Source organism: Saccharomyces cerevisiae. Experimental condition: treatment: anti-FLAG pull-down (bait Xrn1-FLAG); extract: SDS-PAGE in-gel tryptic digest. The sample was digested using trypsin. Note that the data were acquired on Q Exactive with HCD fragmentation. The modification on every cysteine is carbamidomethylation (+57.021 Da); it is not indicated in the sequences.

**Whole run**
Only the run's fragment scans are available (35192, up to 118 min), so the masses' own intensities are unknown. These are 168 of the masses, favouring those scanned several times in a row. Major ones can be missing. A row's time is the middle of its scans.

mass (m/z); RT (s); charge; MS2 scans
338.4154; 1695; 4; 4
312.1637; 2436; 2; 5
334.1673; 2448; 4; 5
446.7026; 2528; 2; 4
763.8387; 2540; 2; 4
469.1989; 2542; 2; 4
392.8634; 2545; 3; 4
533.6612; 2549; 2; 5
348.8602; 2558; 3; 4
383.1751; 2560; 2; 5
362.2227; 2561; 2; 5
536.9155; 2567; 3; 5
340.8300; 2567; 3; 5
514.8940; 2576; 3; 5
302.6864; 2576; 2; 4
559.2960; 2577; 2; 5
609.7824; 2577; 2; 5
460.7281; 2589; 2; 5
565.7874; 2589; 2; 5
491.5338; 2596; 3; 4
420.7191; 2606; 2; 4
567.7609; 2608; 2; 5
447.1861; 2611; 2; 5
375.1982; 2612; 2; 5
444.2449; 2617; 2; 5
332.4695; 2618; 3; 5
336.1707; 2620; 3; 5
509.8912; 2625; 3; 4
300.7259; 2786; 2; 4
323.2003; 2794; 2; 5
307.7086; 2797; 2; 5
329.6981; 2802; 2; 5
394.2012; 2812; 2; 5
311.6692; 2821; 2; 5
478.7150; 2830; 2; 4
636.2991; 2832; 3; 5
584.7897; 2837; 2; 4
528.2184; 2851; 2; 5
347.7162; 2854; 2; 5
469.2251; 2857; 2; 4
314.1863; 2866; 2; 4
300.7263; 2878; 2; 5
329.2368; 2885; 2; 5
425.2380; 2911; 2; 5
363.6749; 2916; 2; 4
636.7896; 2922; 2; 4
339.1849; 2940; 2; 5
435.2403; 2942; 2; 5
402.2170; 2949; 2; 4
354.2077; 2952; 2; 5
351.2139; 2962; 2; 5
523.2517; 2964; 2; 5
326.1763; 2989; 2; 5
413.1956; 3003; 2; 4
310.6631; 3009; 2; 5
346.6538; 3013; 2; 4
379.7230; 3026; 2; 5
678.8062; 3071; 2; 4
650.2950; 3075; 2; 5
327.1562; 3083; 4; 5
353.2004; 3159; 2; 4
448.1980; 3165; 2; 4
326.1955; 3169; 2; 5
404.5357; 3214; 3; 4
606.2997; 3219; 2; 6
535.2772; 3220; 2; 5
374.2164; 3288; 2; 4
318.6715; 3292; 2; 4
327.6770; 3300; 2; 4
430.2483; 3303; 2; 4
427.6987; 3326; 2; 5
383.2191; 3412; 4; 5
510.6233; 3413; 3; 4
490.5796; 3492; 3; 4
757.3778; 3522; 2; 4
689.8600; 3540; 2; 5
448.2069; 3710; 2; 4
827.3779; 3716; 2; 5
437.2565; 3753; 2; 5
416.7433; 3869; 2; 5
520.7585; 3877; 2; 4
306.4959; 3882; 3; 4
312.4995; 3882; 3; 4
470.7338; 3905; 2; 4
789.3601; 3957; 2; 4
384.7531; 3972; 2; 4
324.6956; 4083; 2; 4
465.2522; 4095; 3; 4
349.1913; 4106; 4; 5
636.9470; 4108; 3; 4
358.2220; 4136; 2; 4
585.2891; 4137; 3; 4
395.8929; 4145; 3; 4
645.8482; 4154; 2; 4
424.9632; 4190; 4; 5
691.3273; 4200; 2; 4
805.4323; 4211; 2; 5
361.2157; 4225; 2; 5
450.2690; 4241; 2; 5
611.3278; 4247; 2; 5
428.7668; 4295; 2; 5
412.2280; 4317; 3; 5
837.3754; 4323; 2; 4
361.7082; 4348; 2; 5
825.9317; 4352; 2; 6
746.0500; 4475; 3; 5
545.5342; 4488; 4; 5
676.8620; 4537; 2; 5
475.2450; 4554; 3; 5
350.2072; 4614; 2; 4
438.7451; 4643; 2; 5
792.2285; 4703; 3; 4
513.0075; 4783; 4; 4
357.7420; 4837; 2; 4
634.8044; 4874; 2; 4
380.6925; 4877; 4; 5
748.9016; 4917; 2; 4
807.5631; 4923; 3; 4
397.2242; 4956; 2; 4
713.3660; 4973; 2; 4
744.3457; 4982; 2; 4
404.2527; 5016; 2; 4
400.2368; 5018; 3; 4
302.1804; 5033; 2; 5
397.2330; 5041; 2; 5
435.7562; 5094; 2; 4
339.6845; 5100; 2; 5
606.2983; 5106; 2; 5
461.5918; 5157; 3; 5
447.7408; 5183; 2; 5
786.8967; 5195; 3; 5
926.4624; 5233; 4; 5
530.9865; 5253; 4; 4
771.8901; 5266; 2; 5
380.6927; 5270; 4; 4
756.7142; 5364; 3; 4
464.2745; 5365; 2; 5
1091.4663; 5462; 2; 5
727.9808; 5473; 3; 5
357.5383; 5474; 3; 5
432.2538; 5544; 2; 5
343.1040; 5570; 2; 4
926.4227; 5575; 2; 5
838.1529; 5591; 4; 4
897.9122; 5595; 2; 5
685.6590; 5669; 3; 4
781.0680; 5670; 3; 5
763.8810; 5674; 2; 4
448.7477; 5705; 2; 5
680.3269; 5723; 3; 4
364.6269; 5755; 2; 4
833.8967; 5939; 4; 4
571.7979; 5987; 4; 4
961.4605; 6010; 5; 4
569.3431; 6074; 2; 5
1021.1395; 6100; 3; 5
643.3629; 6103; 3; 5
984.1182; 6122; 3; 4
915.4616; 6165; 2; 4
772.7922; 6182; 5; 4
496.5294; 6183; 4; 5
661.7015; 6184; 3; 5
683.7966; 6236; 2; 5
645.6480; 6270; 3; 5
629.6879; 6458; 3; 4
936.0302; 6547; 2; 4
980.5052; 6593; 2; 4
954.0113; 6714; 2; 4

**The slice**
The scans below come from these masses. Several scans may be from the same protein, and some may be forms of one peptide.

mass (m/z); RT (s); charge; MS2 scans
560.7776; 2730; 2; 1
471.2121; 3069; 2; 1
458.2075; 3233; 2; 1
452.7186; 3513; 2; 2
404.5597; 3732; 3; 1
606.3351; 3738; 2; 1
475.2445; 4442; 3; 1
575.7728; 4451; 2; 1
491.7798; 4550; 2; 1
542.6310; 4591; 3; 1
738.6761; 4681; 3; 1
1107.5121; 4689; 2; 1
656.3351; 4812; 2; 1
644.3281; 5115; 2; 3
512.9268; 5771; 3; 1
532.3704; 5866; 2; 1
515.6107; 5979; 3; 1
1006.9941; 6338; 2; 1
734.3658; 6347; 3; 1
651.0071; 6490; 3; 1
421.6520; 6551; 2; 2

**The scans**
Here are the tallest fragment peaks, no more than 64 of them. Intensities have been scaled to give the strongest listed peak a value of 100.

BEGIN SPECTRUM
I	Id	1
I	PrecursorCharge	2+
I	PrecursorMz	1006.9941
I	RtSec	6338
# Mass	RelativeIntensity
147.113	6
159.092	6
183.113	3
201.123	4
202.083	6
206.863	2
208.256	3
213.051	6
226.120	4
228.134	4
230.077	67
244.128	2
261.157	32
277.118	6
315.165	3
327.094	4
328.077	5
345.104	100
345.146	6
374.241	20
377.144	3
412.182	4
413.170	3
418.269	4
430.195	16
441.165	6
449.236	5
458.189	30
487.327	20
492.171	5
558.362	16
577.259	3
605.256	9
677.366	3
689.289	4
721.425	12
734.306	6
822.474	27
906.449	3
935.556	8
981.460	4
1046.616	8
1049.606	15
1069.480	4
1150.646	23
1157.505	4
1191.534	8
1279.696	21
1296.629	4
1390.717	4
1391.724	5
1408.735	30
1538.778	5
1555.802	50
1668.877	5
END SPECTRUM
Candidate: NDDIFEETNITYALINK
Certainty: very strong, 99%
Protein: Nucleolar pre-ribosomal-associated protein 2 (URB2, P47108)
Annotation: 345.104 b3+, 230.077 b2+, 1555.802 y13+, 261.157 y2+, 458.189 b4+, 1408.735 y12+, 822.474 y7+, 1150.646 y10+, 1279.696 y11+, 487.327 y4+, 374.241 y3+, 558.362 y5+, 430.195 a4+, 1049.606 y9+, 721.425 y6+, 605.256 b5+, 935.556 y8+, 277.118 internal-FE, 147.113 y1+, 734.306 b6+, 202.083 a2+, 213.051 b2-NH3+, 441.165 b4-NH3+, 328.077 b3-NH3+, 1391.724 y12-H2O+ iso1, 1668.877 y14+, 1538.778 y13-NH3+, 228.134 internal-NI, 327.094 b3-H2O+, 1390.717 y12-H2O+, 577.259 a5+, 244.128 y2-NH3+

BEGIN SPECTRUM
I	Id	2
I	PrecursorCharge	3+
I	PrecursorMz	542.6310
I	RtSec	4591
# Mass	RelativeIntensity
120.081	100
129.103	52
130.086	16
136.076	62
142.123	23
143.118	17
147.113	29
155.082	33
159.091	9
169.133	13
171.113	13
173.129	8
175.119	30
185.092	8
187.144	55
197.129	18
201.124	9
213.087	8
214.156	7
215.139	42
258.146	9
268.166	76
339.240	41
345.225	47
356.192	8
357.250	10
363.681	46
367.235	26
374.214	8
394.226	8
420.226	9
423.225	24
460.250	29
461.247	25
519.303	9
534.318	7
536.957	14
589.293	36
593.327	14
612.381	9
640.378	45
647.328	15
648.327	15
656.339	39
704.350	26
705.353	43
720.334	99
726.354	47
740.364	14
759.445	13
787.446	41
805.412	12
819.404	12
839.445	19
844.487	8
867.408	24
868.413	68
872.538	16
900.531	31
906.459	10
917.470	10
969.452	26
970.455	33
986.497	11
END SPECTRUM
Candidate: RVPSTVFIHEN[+0.9840]GIR
Certainty: very strong, 99%
Protein: FACT complex subunit SPT16 (SPT16, P32558)
Annotation: 120.081 F immonium, 726.354 y6+, 345.225 y3+, 363.681 y6++, 640.378 b6+, 787.446 b7+, 589.293 y5+, 900.531 b8+, 175.119 y1+, 460.250 y4+, 839.445 y7+, 872.538 a8+, 536.957 p-NH3+++, 986.497 y8+, 420.226 y7++, 612.381 a6+, 519.303 b9++, 394.226 b7++

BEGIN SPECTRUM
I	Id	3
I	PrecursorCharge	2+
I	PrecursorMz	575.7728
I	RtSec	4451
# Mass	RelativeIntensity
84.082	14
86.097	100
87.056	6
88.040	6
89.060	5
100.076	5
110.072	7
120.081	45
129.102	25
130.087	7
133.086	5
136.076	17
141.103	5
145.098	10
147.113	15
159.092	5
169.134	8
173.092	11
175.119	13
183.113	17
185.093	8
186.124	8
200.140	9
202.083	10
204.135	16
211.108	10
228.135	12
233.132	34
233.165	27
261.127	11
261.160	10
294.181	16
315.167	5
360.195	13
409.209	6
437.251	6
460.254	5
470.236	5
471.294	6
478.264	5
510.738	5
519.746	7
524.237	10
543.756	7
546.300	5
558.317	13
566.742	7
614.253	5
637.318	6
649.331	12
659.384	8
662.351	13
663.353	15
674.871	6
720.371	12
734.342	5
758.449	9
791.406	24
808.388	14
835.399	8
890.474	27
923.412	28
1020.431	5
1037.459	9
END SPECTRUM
Candidate: LNN[+0.9840]GNLDDFK
Certainty: very strong, 99%
Protein: Nucleolar pre-ribosomal-associated protein 2 (URB2, P47108)
Annotation: 86.097 L/I immonium, 120.081 F immonium, 923.412 y8+, 129.102 y1-H2O+, 294.181 y2+, 147.113 y1+, 84.082 K-NH3 immonium, 808.388 y7+, 228.135 b2+, 211.108 b2-NH3+, 524.237 y4+, 1037.459 y9+, 200.140 a2+, 130.087 y1-NH3+, 409.209 y3+, 87.056 N immonium, 637.318 y5+, 88.040 D immonium, 1020.431 y9-NH3+, 315.167 a3+, 734.342 y6-NH3+

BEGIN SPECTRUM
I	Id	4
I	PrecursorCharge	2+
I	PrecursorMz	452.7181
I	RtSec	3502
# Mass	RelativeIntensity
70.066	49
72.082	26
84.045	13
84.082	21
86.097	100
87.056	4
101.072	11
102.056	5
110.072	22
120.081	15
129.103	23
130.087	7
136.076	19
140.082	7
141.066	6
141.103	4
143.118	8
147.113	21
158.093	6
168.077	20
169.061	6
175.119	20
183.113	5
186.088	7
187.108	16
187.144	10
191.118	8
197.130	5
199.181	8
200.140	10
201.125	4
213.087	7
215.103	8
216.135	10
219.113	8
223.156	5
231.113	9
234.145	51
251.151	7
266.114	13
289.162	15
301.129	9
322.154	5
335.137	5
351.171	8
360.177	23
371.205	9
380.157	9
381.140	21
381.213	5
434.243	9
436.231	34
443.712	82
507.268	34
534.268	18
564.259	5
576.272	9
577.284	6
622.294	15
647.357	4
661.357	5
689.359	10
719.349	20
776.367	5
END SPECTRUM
Candidate: QGPDAFNR
Certainty: very strong, 99%
Protein: Nucleolar pre-ribosomal-associated protein 2 (URB2, P47108)
Annotation: 443.712 p-H2O++, 70.066 P immonium, 436.231 y3+, 507.268 y4+, 360.177 y6++, 381.140 b4-NH3+, 168.077 b2-H2O+, 719.349 y6+, 175.119 y1+, 289.162 y2+, 622.294 y5+, 120.081 F immonium, 266.114 b3-NH3+, 84.045 Q-NH3 immonium, 101.072 a1+, 380.157 b4-H2O+, 219.113 internal-AF, 191.118 internal-AF-CO, 351.171 y6-H2O++, 186.088 b2+, 213.087 internal-PD, 158.093 a2+, 169.061 b2-NH3+, 776.367 y7+, 87.056 N immonium

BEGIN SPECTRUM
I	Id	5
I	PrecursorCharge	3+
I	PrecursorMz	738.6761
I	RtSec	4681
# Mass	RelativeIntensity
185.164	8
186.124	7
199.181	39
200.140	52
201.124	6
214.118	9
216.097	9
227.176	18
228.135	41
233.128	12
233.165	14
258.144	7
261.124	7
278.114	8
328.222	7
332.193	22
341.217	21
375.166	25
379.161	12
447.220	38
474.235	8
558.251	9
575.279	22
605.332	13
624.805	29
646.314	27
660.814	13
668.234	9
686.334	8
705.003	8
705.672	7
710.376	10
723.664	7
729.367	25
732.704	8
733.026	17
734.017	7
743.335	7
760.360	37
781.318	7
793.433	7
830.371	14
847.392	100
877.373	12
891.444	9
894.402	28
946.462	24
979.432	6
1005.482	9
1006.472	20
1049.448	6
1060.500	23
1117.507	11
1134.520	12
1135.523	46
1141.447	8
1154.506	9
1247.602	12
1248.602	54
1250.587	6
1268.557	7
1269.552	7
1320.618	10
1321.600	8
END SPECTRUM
Candidate: LITNYCEPYNVSNAQN[+0.9840]GQK
Certainty: very strong, 99%
Protein: Nucleolar pre-ribosomal-associated protein 2 (URB2, P47108)
Annotation: 847.392 y8+, 199.181 a2+, 447.220 y4+, 760.360 y7+, 894.402 b7+, 646.314 y6+, 375.166 internal-PYN, 946.462 y9+, 1060.500 y10+, 332.193 y3+, 575.279 y5+, 227.176 b2+, 830.371 y8-NH3+, 605.332 b5+, 660.814 y12++, 233.128 internal-PY-CO, 877.373 b7-NH3+, 379.161 internal-TNY, 1320.618 y12+, 216.097 internal-TN, 558.251 y5-NH3+, 1154.506 b9+, 214.118 internal-NV, 278.114 internal-NY, 474.235 internal-PYNV, 1269.552 b10+ iso1, 186.124 internal-NV-CO, 1268.557 b10+, 743.335 y7-NH3+, 261.124 internal-PY, 258.144 y2-NH3+, 328.222 b3+

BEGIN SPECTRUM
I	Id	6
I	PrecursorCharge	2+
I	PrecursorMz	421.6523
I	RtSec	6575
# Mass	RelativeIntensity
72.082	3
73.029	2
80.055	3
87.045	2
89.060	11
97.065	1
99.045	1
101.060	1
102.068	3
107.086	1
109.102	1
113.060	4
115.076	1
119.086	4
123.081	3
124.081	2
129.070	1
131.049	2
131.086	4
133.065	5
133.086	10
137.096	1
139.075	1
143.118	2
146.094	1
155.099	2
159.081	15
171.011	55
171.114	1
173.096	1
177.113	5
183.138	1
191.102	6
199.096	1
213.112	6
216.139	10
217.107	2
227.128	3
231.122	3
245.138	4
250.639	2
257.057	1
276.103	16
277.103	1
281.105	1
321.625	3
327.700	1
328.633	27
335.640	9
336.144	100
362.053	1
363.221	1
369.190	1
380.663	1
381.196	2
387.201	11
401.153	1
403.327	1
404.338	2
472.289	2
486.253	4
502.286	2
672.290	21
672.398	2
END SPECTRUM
Candidate: unidentified

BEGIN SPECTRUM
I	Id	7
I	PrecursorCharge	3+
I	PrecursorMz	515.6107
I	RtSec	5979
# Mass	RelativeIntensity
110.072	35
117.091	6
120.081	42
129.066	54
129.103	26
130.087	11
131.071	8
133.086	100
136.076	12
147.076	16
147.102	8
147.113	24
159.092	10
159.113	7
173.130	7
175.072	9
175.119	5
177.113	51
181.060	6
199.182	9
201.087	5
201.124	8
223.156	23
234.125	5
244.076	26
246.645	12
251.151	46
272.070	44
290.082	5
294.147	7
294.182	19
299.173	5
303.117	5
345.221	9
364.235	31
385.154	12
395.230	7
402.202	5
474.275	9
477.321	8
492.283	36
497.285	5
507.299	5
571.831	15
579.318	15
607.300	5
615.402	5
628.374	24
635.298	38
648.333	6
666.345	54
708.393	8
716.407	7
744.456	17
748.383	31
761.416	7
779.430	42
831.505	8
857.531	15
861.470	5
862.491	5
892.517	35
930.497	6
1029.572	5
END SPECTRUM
Candidate: ECLLHLLSSPTFK
Certainty: very strong, 99%
Protein: Nucleolar pre-ribosomal-associated protein 2 (URB2, P47108)
Annotation: 666.345 y6+, 251.151 internal-LH, 272.070 b2-H2O+, 120.081 F immonium, 779.430 y7+, 635.298 b5-H2O+, 492.283 y4+, 110.072 H immonium, 892.517 y8+, 748.383 b6-H2O+, 364.235 internal-LLH, 129.103 y1-H2O+, 147.113 y1+, 628.374 y11++, 223.156 internal-LH-CO, 294.182 y2+, 147.076 internal-SS-CO, 579.318 y5+, 571.831 y10++, 385.154 b3-H2O+, 246.645 y4++, 130.087 y1-NH3+, 474.275 y4-H2O+, 175.072 internal-SS, 477.321 internal-LLHL, 708.393 y12++, 201.124 internal-LS, 761.416 y7-H2O+, 173.130 internal-LS-CO, 395.230 y3+, 648.333 y6-H2O+, 290.082 b2+, 861.470 b7-H2O+, 1029.572 y9+

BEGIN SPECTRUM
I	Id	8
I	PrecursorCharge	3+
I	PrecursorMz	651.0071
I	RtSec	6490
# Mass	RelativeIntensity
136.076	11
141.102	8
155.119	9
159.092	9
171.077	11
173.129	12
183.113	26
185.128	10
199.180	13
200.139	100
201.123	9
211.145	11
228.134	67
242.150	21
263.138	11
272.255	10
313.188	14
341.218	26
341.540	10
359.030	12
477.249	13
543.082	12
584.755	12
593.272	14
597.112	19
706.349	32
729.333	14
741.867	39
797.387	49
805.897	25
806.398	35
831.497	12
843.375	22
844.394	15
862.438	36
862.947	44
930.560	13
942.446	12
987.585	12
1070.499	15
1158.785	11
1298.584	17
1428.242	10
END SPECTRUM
Candidate: NLLQALLDQVNHDSTNR
Certainty: very strong, 99%
Protein: Nucleolar pre-ribosomal-associated protein 2 (URB2, P47108)
Annotation: 200.139 a2+, 228.134 b2+, 797.387 y14-NH3++, 862.947 y15++ iso1, 741.867 y13++, 862.438 y15++, 806.398 y14++ iso1, 706.349 y12++, 341.218 b3+, 805.897 y14++, 843.375 y7+, 242.150 internal-LQ, 1298.584 y11+, 1070.499 y9+, 729.333 y6+, 313.188 internal-LQA, 593.272 y10++, 477.249 y4+, 942.446 y8+, 584.755 y10-NH3++, 185.128 internal-AL

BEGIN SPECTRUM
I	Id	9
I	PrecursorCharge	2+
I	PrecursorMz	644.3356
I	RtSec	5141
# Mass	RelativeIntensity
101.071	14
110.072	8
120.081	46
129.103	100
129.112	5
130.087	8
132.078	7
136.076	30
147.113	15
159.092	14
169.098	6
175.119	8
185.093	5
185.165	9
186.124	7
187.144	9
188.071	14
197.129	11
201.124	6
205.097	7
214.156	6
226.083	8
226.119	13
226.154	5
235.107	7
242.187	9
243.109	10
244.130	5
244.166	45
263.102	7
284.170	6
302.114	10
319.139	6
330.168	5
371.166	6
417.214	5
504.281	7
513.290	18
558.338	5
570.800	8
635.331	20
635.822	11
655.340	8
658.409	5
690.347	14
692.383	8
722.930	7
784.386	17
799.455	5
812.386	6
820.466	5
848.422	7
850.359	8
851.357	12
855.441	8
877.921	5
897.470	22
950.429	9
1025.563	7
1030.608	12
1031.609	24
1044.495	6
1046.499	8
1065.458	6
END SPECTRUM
Candidate: FDKLETYFPK
Certainty: very strong, 99%
Protein: Nucleolar pre-ribosomal-associated protein 2 (URB2, P47108)
Annotation: 129.103 y1-H2O+, 120.081 F immonium, 244.166 y2+, 136.076 Y immonium, 897.470 y7+, 635.331 p-H2O++, 513.290 y8++, 784.386 y6+, 147.113 y1+, 635.822 p-NH3++, 570.800 y9++, 655.340 y5+, 130.087 y1-NH3+, 504.281 b4+, 263.102 b2+, 1025.563 y8+, 235.107 a2+, 1044.495 b8+, 226.154 y2-H2O+

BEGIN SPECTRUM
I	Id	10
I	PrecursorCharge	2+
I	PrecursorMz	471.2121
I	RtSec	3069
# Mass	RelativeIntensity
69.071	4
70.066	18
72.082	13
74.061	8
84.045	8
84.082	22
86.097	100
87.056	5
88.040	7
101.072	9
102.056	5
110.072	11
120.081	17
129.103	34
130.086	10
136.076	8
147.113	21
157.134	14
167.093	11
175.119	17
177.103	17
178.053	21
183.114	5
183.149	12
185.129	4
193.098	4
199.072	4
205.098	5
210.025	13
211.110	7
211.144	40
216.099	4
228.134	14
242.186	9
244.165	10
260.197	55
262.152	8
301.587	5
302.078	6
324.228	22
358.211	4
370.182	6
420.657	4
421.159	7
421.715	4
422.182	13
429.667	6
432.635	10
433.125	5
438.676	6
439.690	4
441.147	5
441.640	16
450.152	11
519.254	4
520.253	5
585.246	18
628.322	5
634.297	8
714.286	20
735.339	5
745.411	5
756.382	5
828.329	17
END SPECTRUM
Candidate: INEYCSR
Certainty: very strong, 99%
Protein: Nucleolar pre-ribosomal-associated protein 2 (URB2, P47108)
Annotation: 86.097 L/I immonium, 714.286 y5+, 585.246 y4+, 828.329 y6+, 175.119 y1+, 228.134 b2+, 422.182 y3+, 262.152 y2+, 136.076 Y immonium, 84.045 E-H2O immonium, 211.110 b2-NH3+, 87.056 N immonium, 102.056 E immonium

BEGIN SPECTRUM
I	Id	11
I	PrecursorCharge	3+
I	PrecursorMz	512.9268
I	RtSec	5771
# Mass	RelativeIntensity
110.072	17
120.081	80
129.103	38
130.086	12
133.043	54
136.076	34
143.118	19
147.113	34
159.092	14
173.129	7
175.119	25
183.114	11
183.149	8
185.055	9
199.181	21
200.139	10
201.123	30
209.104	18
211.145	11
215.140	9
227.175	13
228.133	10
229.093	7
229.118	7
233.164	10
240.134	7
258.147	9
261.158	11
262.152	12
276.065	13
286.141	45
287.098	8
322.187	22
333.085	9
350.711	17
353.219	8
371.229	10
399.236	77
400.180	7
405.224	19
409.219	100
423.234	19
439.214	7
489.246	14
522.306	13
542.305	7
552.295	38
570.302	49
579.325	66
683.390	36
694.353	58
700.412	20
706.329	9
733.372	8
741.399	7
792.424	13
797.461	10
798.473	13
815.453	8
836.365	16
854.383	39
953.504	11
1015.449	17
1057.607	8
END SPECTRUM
Candidate: AHLTFICDGIFSR
Certainty: very strong, 99%
Protein: Squalene epoxidase ERG1 (ERG1, P32476)
Annotation: 409.219 y3+, 120.081 F immonium, 579.325 y5+, 694.353 y6+, 133.043 C(cam) immonium, 570.302 b5+, 286.141 internal-DGI, 854.383 y7+, 552.295 b5-H2O+, 683.390 b6+, 175.119 y1+, 322.187 b3+, 405.224 b4-H2O+, 423.234 b4+, 209.104 b2+, 110.072 H immonium, 836.365 y7-H2O+, 489.246 y12+++, 276.065 internal-CD, 522.306 y4+, 262.152 y2+, 261.158 internal-FI, 233.164 internal-FI-CO, 333.085 internal-CDG, 215.140 internal-LT, 733.372 y12++, 542.305 a5+

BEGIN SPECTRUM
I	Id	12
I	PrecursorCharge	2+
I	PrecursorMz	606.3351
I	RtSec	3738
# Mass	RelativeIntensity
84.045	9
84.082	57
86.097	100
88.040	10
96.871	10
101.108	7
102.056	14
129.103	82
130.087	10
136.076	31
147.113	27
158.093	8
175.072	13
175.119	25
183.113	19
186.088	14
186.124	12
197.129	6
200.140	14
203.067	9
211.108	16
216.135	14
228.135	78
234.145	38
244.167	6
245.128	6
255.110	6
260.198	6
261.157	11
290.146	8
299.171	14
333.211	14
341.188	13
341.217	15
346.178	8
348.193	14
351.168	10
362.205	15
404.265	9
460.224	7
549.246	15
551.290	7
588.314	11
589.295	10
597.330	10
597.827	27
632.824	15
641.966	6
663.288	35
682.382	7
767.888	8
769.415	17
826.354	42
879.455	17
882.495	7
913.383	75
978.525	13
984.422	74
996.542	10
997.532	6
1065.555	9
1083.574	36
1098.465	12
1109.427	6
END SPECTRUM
Candidate: KSNLSYSVVSK
Certainty: very strong, 99%
Protein: Nucleolar pre-ribosomal-associated protein 2 (URB2, P47108)
Annotation: 86.097 L/I immonium, 129.103 y1-H2O+, 84.082 K-NH3 immonium, 234.145 y2+, 1083.574 y10+, 136.076 Y immonium, 147.113 y1+, 597.827 p-NH3++, 879.455 b8+, 769.415 y7+, 216.135 b2+, 333.211 y3+, 978.525 b9+, 597.330 p-H2O++, 130.087 y1-NH3+, 996.542 y9+, 1065.555 b10+, 882.495 y8+, 101.108 a1+, 682.382 y6+

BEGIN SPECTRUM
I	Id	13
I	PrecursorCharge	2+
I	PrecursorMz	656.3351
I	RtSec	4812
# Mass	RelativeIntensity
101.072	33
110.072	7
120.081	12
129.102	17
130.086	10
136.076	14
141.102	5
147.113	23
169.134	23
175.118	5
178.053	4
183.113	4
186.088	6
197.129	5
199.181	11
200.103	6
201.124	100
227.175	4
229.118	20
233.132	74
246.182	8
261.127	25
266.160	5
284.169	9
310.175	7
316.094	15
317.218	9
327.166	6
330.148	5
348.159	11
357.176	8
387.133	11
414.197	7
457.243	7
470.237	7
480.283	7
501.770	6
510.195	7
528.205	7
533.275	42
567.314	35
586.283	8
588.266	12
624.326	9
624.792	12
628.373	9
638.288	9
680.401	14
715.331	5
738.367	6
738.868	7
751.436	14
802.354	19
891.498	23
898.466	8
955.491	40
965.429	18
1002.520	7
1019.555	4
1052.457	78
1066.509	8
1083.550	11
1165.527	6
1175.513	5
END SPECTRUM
Candidate: DIQGM[+15.9949]AISYAVK
Certainty: very strong, 99%
Protein: Nucleolar pre-ribosomal-associated protein 2 (URB2, P47108)
Annotation: 201.124 a2+, 533.275 y10-H2O++, 955.491 y9+, 567.314 y5+, 101.072 Q immonium, 891.498 y9-CH4SO+, 147.113 y1+, 229.118 b2+, 129.102 y1-H2O+, 751.436 y7+, 136.076 Y immonium, 680.401 y6+, 1083.550 y10+, 130.086 y1-NH3+, 317.218 y3+, 357.176 b3+, 898.466 y8+, 246.182 y2+, 480.283 y4+, 414.197 b4+, 1019.555 y10-CH4SO+

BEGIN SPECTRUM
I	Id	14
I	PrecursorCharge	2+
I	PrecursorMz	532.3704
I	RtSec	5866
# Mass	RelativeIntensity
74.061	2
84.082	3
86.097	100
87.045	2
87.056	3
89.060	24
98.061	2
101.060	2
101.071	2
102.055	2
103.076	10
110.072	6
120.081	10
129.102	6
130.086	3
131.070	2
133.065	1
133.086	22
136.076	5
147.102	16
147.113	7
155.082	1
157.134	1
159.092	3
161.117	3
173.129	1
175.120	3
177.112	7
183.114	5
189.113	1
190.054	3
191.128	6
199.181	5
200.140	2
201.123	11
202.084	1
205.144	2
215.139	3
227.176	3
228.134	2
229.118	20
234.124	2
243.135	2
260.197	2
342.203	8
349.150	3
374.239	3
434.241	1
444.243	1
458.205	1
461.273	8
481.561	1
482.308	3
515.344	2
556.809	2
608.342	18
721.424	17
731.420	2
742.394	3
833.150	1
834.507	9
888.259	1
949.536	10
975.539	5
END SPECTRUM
Candidate: not identified
Part of the spectrum fits: IDILFSNIK, charge 2, m/z 531.81; its peaks: 147.113 y1+, 229.118 b2+, 260.197 y2+, 342.203 b3+, 374.239 y3+, 461.273 y4+, 608.342 y5+, 721.424 y6+, 834.507 y7+, 949.536 y8+

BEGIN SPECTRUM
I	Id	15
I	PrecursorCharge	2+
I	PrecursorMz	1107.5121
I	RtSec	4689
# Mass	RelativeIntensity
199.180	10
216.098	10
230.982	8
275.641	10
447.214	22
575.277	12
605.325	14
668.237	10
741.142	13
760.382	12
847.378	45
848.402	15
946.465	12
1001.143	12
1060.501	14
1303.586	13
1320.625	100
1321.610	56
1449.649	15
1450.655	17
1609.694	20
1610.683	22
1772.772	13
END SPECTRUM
The same neutral mass as scan 5, in a different charge state and at about the same time. Shared peaks include that scan's b5+, y4+, y5+, y8+, y9+, y10+ and y12+.
Candidate: LITNYCEPYNVSNAQN[+0.9840]GQK
Certainty: moderate, 80%
Could also be: LITNYCEPYNVSNAQNGQ[+0.9840]K, very weak, 15%
The doubt is over which residue is modified.
Protein: Nucleolar pre-ribosomal-associated protein 2 (URB2, P47108)
Annotation (top candidate): 1320.625 y12+, 847.378 y8+, 447.214 y4+, 1609.694 y14+, 1450.655 y13+ iso1, 1449.649 y13+, 1060.501 y10+, 605.325 b5+, 1303.586 y12-NH3+, 1772.772 y15+, 946.465 y9+, 575.277 y5+, 199.180 a2+, 216.098 internal-TN

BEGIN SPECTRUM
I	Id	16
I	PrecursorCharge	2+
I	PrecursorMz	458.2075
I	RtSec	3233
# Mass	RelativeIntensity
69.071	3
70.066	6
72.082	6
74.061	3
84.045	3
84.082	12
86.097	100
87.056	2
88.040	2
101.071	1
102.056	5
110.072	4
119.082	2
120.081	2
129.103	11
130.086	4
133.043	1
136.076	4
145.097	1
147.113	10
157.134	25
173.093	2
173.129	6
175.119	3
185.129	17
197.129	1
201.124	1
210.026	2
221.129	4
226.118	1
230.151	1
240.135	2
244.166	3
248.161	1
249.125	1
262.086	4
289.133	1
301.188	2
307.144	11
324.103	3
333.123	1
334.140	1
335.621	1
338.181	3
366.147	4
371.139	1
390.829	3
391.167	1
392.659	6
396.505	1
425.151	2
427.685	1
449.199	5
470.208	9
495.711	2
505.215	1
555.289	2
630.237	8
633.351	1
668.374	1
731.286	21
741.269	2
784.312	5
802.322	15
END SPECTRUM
Candidate: IATCYCK
Certainty: very strong, 99%
Protein: Nucleolar pre-ribosomal-associated protein 2 (URB2, P47108)
Annotation: 86.097 L/I immonium, 157.134 a2+, 731.286 y5+, 185.129 b2+, 802.322 y6+, 84.082 K-NH3 immonium, 307.144 y2+, 129.103 y1-H2O+, 147.113 y1+, 470.208 y3+, 630.237 y4+, 392.659 y6-H2O++, 784.312 y6-H2O+, 449.199 p-H2O++, 136.076 Y immonium, 130.086 y1-NH3+, 262.086 internal-TC, 366.147 y5++, 74.061 T immonium, 324.103 internal-CY, 425.151 internal-TCY, 173.093 internal-AT, 289.133 y2-H2O+, 333.123 internal-ATC, 133.043 C(cam) immonium, 145.097 internal-AT-CO

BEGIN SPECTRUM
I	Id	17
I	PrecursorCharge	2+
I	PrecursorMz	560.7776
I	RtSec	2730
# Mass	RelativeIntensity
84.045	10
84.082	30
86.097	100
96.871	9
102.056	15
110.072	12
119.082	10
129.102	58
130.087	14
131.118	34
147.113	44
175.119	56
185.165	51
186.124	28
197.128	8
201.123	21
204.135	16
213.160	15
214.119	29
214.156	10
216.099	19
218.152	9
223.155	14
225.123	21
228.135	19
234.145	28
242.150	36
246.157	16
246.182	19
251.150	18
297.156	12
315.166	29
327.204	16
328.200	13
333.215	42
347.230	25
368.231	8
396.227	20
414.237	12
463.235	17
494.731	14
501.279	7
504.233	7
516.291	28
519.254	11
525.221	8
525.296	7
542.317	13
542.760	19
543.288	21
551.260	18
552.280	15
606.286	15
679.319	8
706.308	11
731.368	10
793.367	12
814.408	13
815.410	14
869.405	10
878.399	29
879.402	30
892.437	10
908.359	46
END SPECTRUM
Candidate: LQGSM[+15.9949]SPTQR
Certainty: weak, 50%
Could also be: EVVNTTTDNK, very weak, 25%
The fragments do not clearly separate these candidates.
Protein: DNA repair protein RAD16 (RAD16, P31244), if the peptide is right
Annotation (top candidate): 86.097 L/I immonium, 175.119 y1+, 242.150 b2+, 879.402 y8+, 225.123 b2-NH3+, 214.156 a2+, 84.045 Q-NH3 immonium, 501.279 y4+, 504.233 y9++

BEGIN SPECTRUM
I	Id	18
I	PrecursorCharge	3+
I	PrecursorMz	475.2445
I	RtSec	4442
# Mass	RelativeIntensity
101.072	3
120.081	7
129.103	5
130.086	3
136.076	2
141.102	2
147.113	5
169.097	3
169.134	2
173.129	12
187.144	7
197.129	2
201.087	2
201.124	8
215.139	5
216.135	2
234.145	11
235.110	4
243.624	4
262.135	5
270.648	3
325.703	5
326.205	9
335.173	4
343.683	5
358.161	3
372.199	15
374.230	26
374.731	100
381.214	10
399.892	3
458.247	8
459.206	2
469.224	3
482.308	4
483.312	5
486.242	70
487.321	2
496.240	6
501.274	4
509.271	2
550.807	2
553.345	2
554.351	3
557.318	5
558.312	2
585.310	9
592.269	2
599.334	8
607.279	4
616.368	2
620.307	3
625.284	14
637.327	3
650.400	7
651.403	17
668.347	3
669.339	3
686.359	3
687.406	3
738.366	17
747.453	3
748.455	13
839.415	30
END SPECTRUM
Candidate: unassigned

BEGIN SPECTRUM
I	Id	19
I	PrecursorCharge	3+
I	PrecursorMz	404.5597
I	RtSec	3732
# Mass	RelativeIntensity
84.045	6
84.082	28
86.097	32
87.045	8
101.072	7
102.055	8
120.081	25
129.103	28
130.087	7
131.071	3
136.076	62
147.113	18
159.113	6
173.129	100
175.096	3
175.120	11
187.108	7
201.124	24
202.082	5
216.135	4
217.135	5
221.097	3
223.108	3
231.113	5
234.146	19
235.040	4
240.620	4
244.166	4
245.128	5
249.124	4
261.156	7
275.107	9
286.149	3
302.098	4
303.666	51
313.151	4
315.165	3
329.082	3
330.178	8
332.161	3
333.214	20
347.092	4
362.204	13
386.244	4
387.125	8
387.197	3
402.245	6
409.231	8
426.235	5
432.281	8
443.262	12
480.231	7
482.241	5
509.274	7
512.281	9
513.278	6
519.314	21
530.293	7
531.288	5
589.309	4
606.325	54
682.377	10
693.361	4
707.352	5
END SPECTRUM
The same neutral mass as scan 12, in a different charge state and at about the same time. Recurring here: scan 12's b2+, y1+, y2+, y3+ and y6+.
Candidate: KSNLSYSVVSK
Certainty: very strong, 99%
Protein: Nucleolar pre-ribosomal-associated protein 2 (URB2, P47108)
Annotation: 136.076 Y immonium, 86.097 L/I immonium, 129.103 y1-H2O+, 84.082 K-NH3 immonium, 519.314 y5+, 333.214 y3+, 234.146 y2+, 147.113 y1+, 443.262 b4+, 682.377 y6+, 512.281 b5-H2O+, 330.178 b3+, 432.281 y4+, 530.293 b5+, 130.087 y1-NH3+, 426.235 b4-NH3+, 693.361 b6+, 216.135 b2+, 313.151 b3-NH3+, 315.165 internal-SNL

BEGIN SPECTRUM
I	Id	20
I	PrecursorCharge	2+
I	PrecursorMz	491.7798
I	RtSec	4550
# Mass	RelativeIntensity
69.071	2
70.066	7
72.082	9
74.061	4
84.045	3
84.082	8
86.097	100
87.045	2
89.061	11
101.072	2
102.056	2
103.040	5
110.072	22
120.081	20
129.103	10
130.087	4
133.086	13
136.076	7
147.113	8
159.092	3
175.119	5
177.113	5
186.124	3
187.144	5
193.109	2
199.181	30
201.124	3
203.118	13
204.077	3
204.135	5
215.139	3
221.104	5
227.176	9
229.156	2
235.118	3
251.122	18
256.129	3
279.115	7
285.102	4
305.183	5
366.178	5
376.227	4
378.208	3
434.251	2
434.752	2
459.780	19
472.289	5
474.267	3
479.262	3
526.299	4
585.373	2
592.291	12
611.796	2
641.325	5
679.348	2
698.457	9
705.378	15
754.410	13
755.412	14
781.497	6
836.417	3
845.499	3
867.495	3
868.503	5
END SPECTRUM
Candidate: HM[+15.9949]LLPSLR
Certainty: very strong, 99%
Protein: Nucleolar pre-ribosomal-associated protein 2 (URB2, P47108)
Annotation: 86.097 L/I immonium, 110.072 H immonium, 459.780 p-CH4SO++, 698.457 y6+, 70.066 P immonium, 781.497 y7-CH4SO+, 175.119 y1+, 472.289 y4+, 221.104 b2-CH4SO+, 285.102 b2+, 845.499 y7+, 585.373 y5+
Probable second peptide in the scan: FMITDATGK, charge 2, m/z 492.25; its peaks: 147.113 y1+, 204.135 y2+, 279.115 b2+, 305.183 y3+, 592.291 y6+, 705.378 y7+, 836.417 y8+

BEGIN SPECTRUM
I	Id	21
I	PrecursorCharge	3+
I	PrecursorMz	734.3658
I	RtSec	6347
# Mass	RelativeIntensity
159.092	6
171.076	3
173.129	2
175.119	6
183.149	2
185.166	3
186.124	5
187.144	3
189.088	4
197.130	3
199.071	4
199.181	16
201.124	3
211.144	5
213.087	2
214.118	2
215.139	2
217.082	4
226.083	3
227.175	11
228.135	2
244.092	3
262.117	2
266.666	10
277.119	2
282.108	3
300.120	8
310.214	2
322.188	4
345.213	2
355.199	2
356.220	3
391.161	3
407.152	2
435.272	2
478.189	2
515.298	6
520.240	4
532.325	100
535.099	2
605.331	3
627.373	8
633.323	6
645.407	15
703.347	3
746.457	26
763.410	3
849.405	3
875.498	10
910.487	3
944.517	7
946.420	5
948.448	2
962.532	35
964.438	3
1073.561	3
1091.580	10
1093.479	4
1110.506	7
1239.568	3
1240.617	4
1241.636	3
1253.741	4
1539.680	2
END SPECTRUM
Candidate: ILENYSENFESETIPLFR
Certainty: very strong, 99%
Protein: Nucleolar pre-ribosomal-associated protein 2 (URB2, P47108)
Annotation: 532.325 y4+, 962.532 y8+, 746.457 y6+, 199.181 a2+, 645.407 y5+, 227.175 b2+, 875.498 y7+, 1091.580 y9+, 266.666 y4++, 1110.506 b9+, 944.517 y8-H2O+, 175.119 y1+, 515.298 y4-NH3+, 633.323 b5+, 211.144 internal-IP, 946.420 b8-NH3+, 189.088 internal-SE-CO, 322.188 y2+, 217.082 internal-SE, 199.071 internal-SE-H2O, 520.240 internal-LENY, 1093.479 b9-NH3+, 197.130 internal-TI-H2O, 244.092 internal-EN, 1073.561 y9-H2O+, 226.083 internal-EN-H2O, 391.161 internal-ENF, 849.405 b7+, 605.331 a5+, 356.220 b3+, 187.144 internal-TI-CO, 262.117 internal-NF, 277.119 internal-FE, 435.272 y3+, 215.139 internal-TI, 183.149 internal-IP-CO

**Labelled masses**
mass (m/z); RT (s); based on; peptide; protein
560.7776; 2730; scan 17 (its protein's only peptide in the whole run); LQGSM[+15.9949]SPTQR (only a guess); RAD16, if the peptide is right (rests on one peptide)
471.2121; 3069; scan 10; INEYCSR; URB2
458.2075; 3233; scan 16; IATCYCK; URB2
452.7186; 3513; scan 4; QGPDAFNR; URB2
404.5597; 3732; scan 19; KSNLSYSVVSK; URB2
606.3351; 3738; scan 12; KSNLSYSVVSK; URB2
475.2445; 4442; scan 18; unknown; -
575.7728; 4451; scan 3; LNN[+0.9840]GNLDDFK; URB2
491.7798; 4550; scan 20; HM[+15.9949]LLPSLR; URB2
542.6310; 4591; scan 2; RVPSTVFIHEN[+0.9840]GIR; SPT16
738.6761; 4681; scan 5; LITNYCEPYNVSNAQN[+0.9840]GQK; URB2
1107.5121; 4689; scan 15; LITNYCEPYNVSNAQN[+0.9840]GQK (site uncertain); URB2
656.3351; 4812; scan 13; DIQGM[+15.9949]AISYAVK; URB2
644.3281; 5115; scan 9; FDKLETYFPK; URB2
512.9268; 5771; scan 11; AHLTFICDGIFSR; ERG1
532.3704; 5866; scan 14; unknown; -
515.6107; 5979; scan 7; ECLLHLLSSPTFK; URB2
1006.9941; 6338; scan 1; NDDIFEETNITYALINK; URB2
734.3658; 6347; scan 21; ILENYSENFESETIPLFR; URB2
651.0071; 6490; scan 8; NLLQALLDQVNHDSTNR; URB2
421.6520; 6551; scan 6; unknown; -

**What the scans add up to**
- Scans 1, 3, 4, 5, 7, 8, 9, 10, 12, 13, 15, 16, 19, 20 and 21: 13 peptides of Nucleolar pre-ribosomal-associated protein 2 (URB2, P47108). These scans cover residues 38-47, 60-69, 186-200, 383-389, 421-437, 556-566, 600-616, 663-675, 773-802, 893-900 and 1067-1085 of its 1174 residues.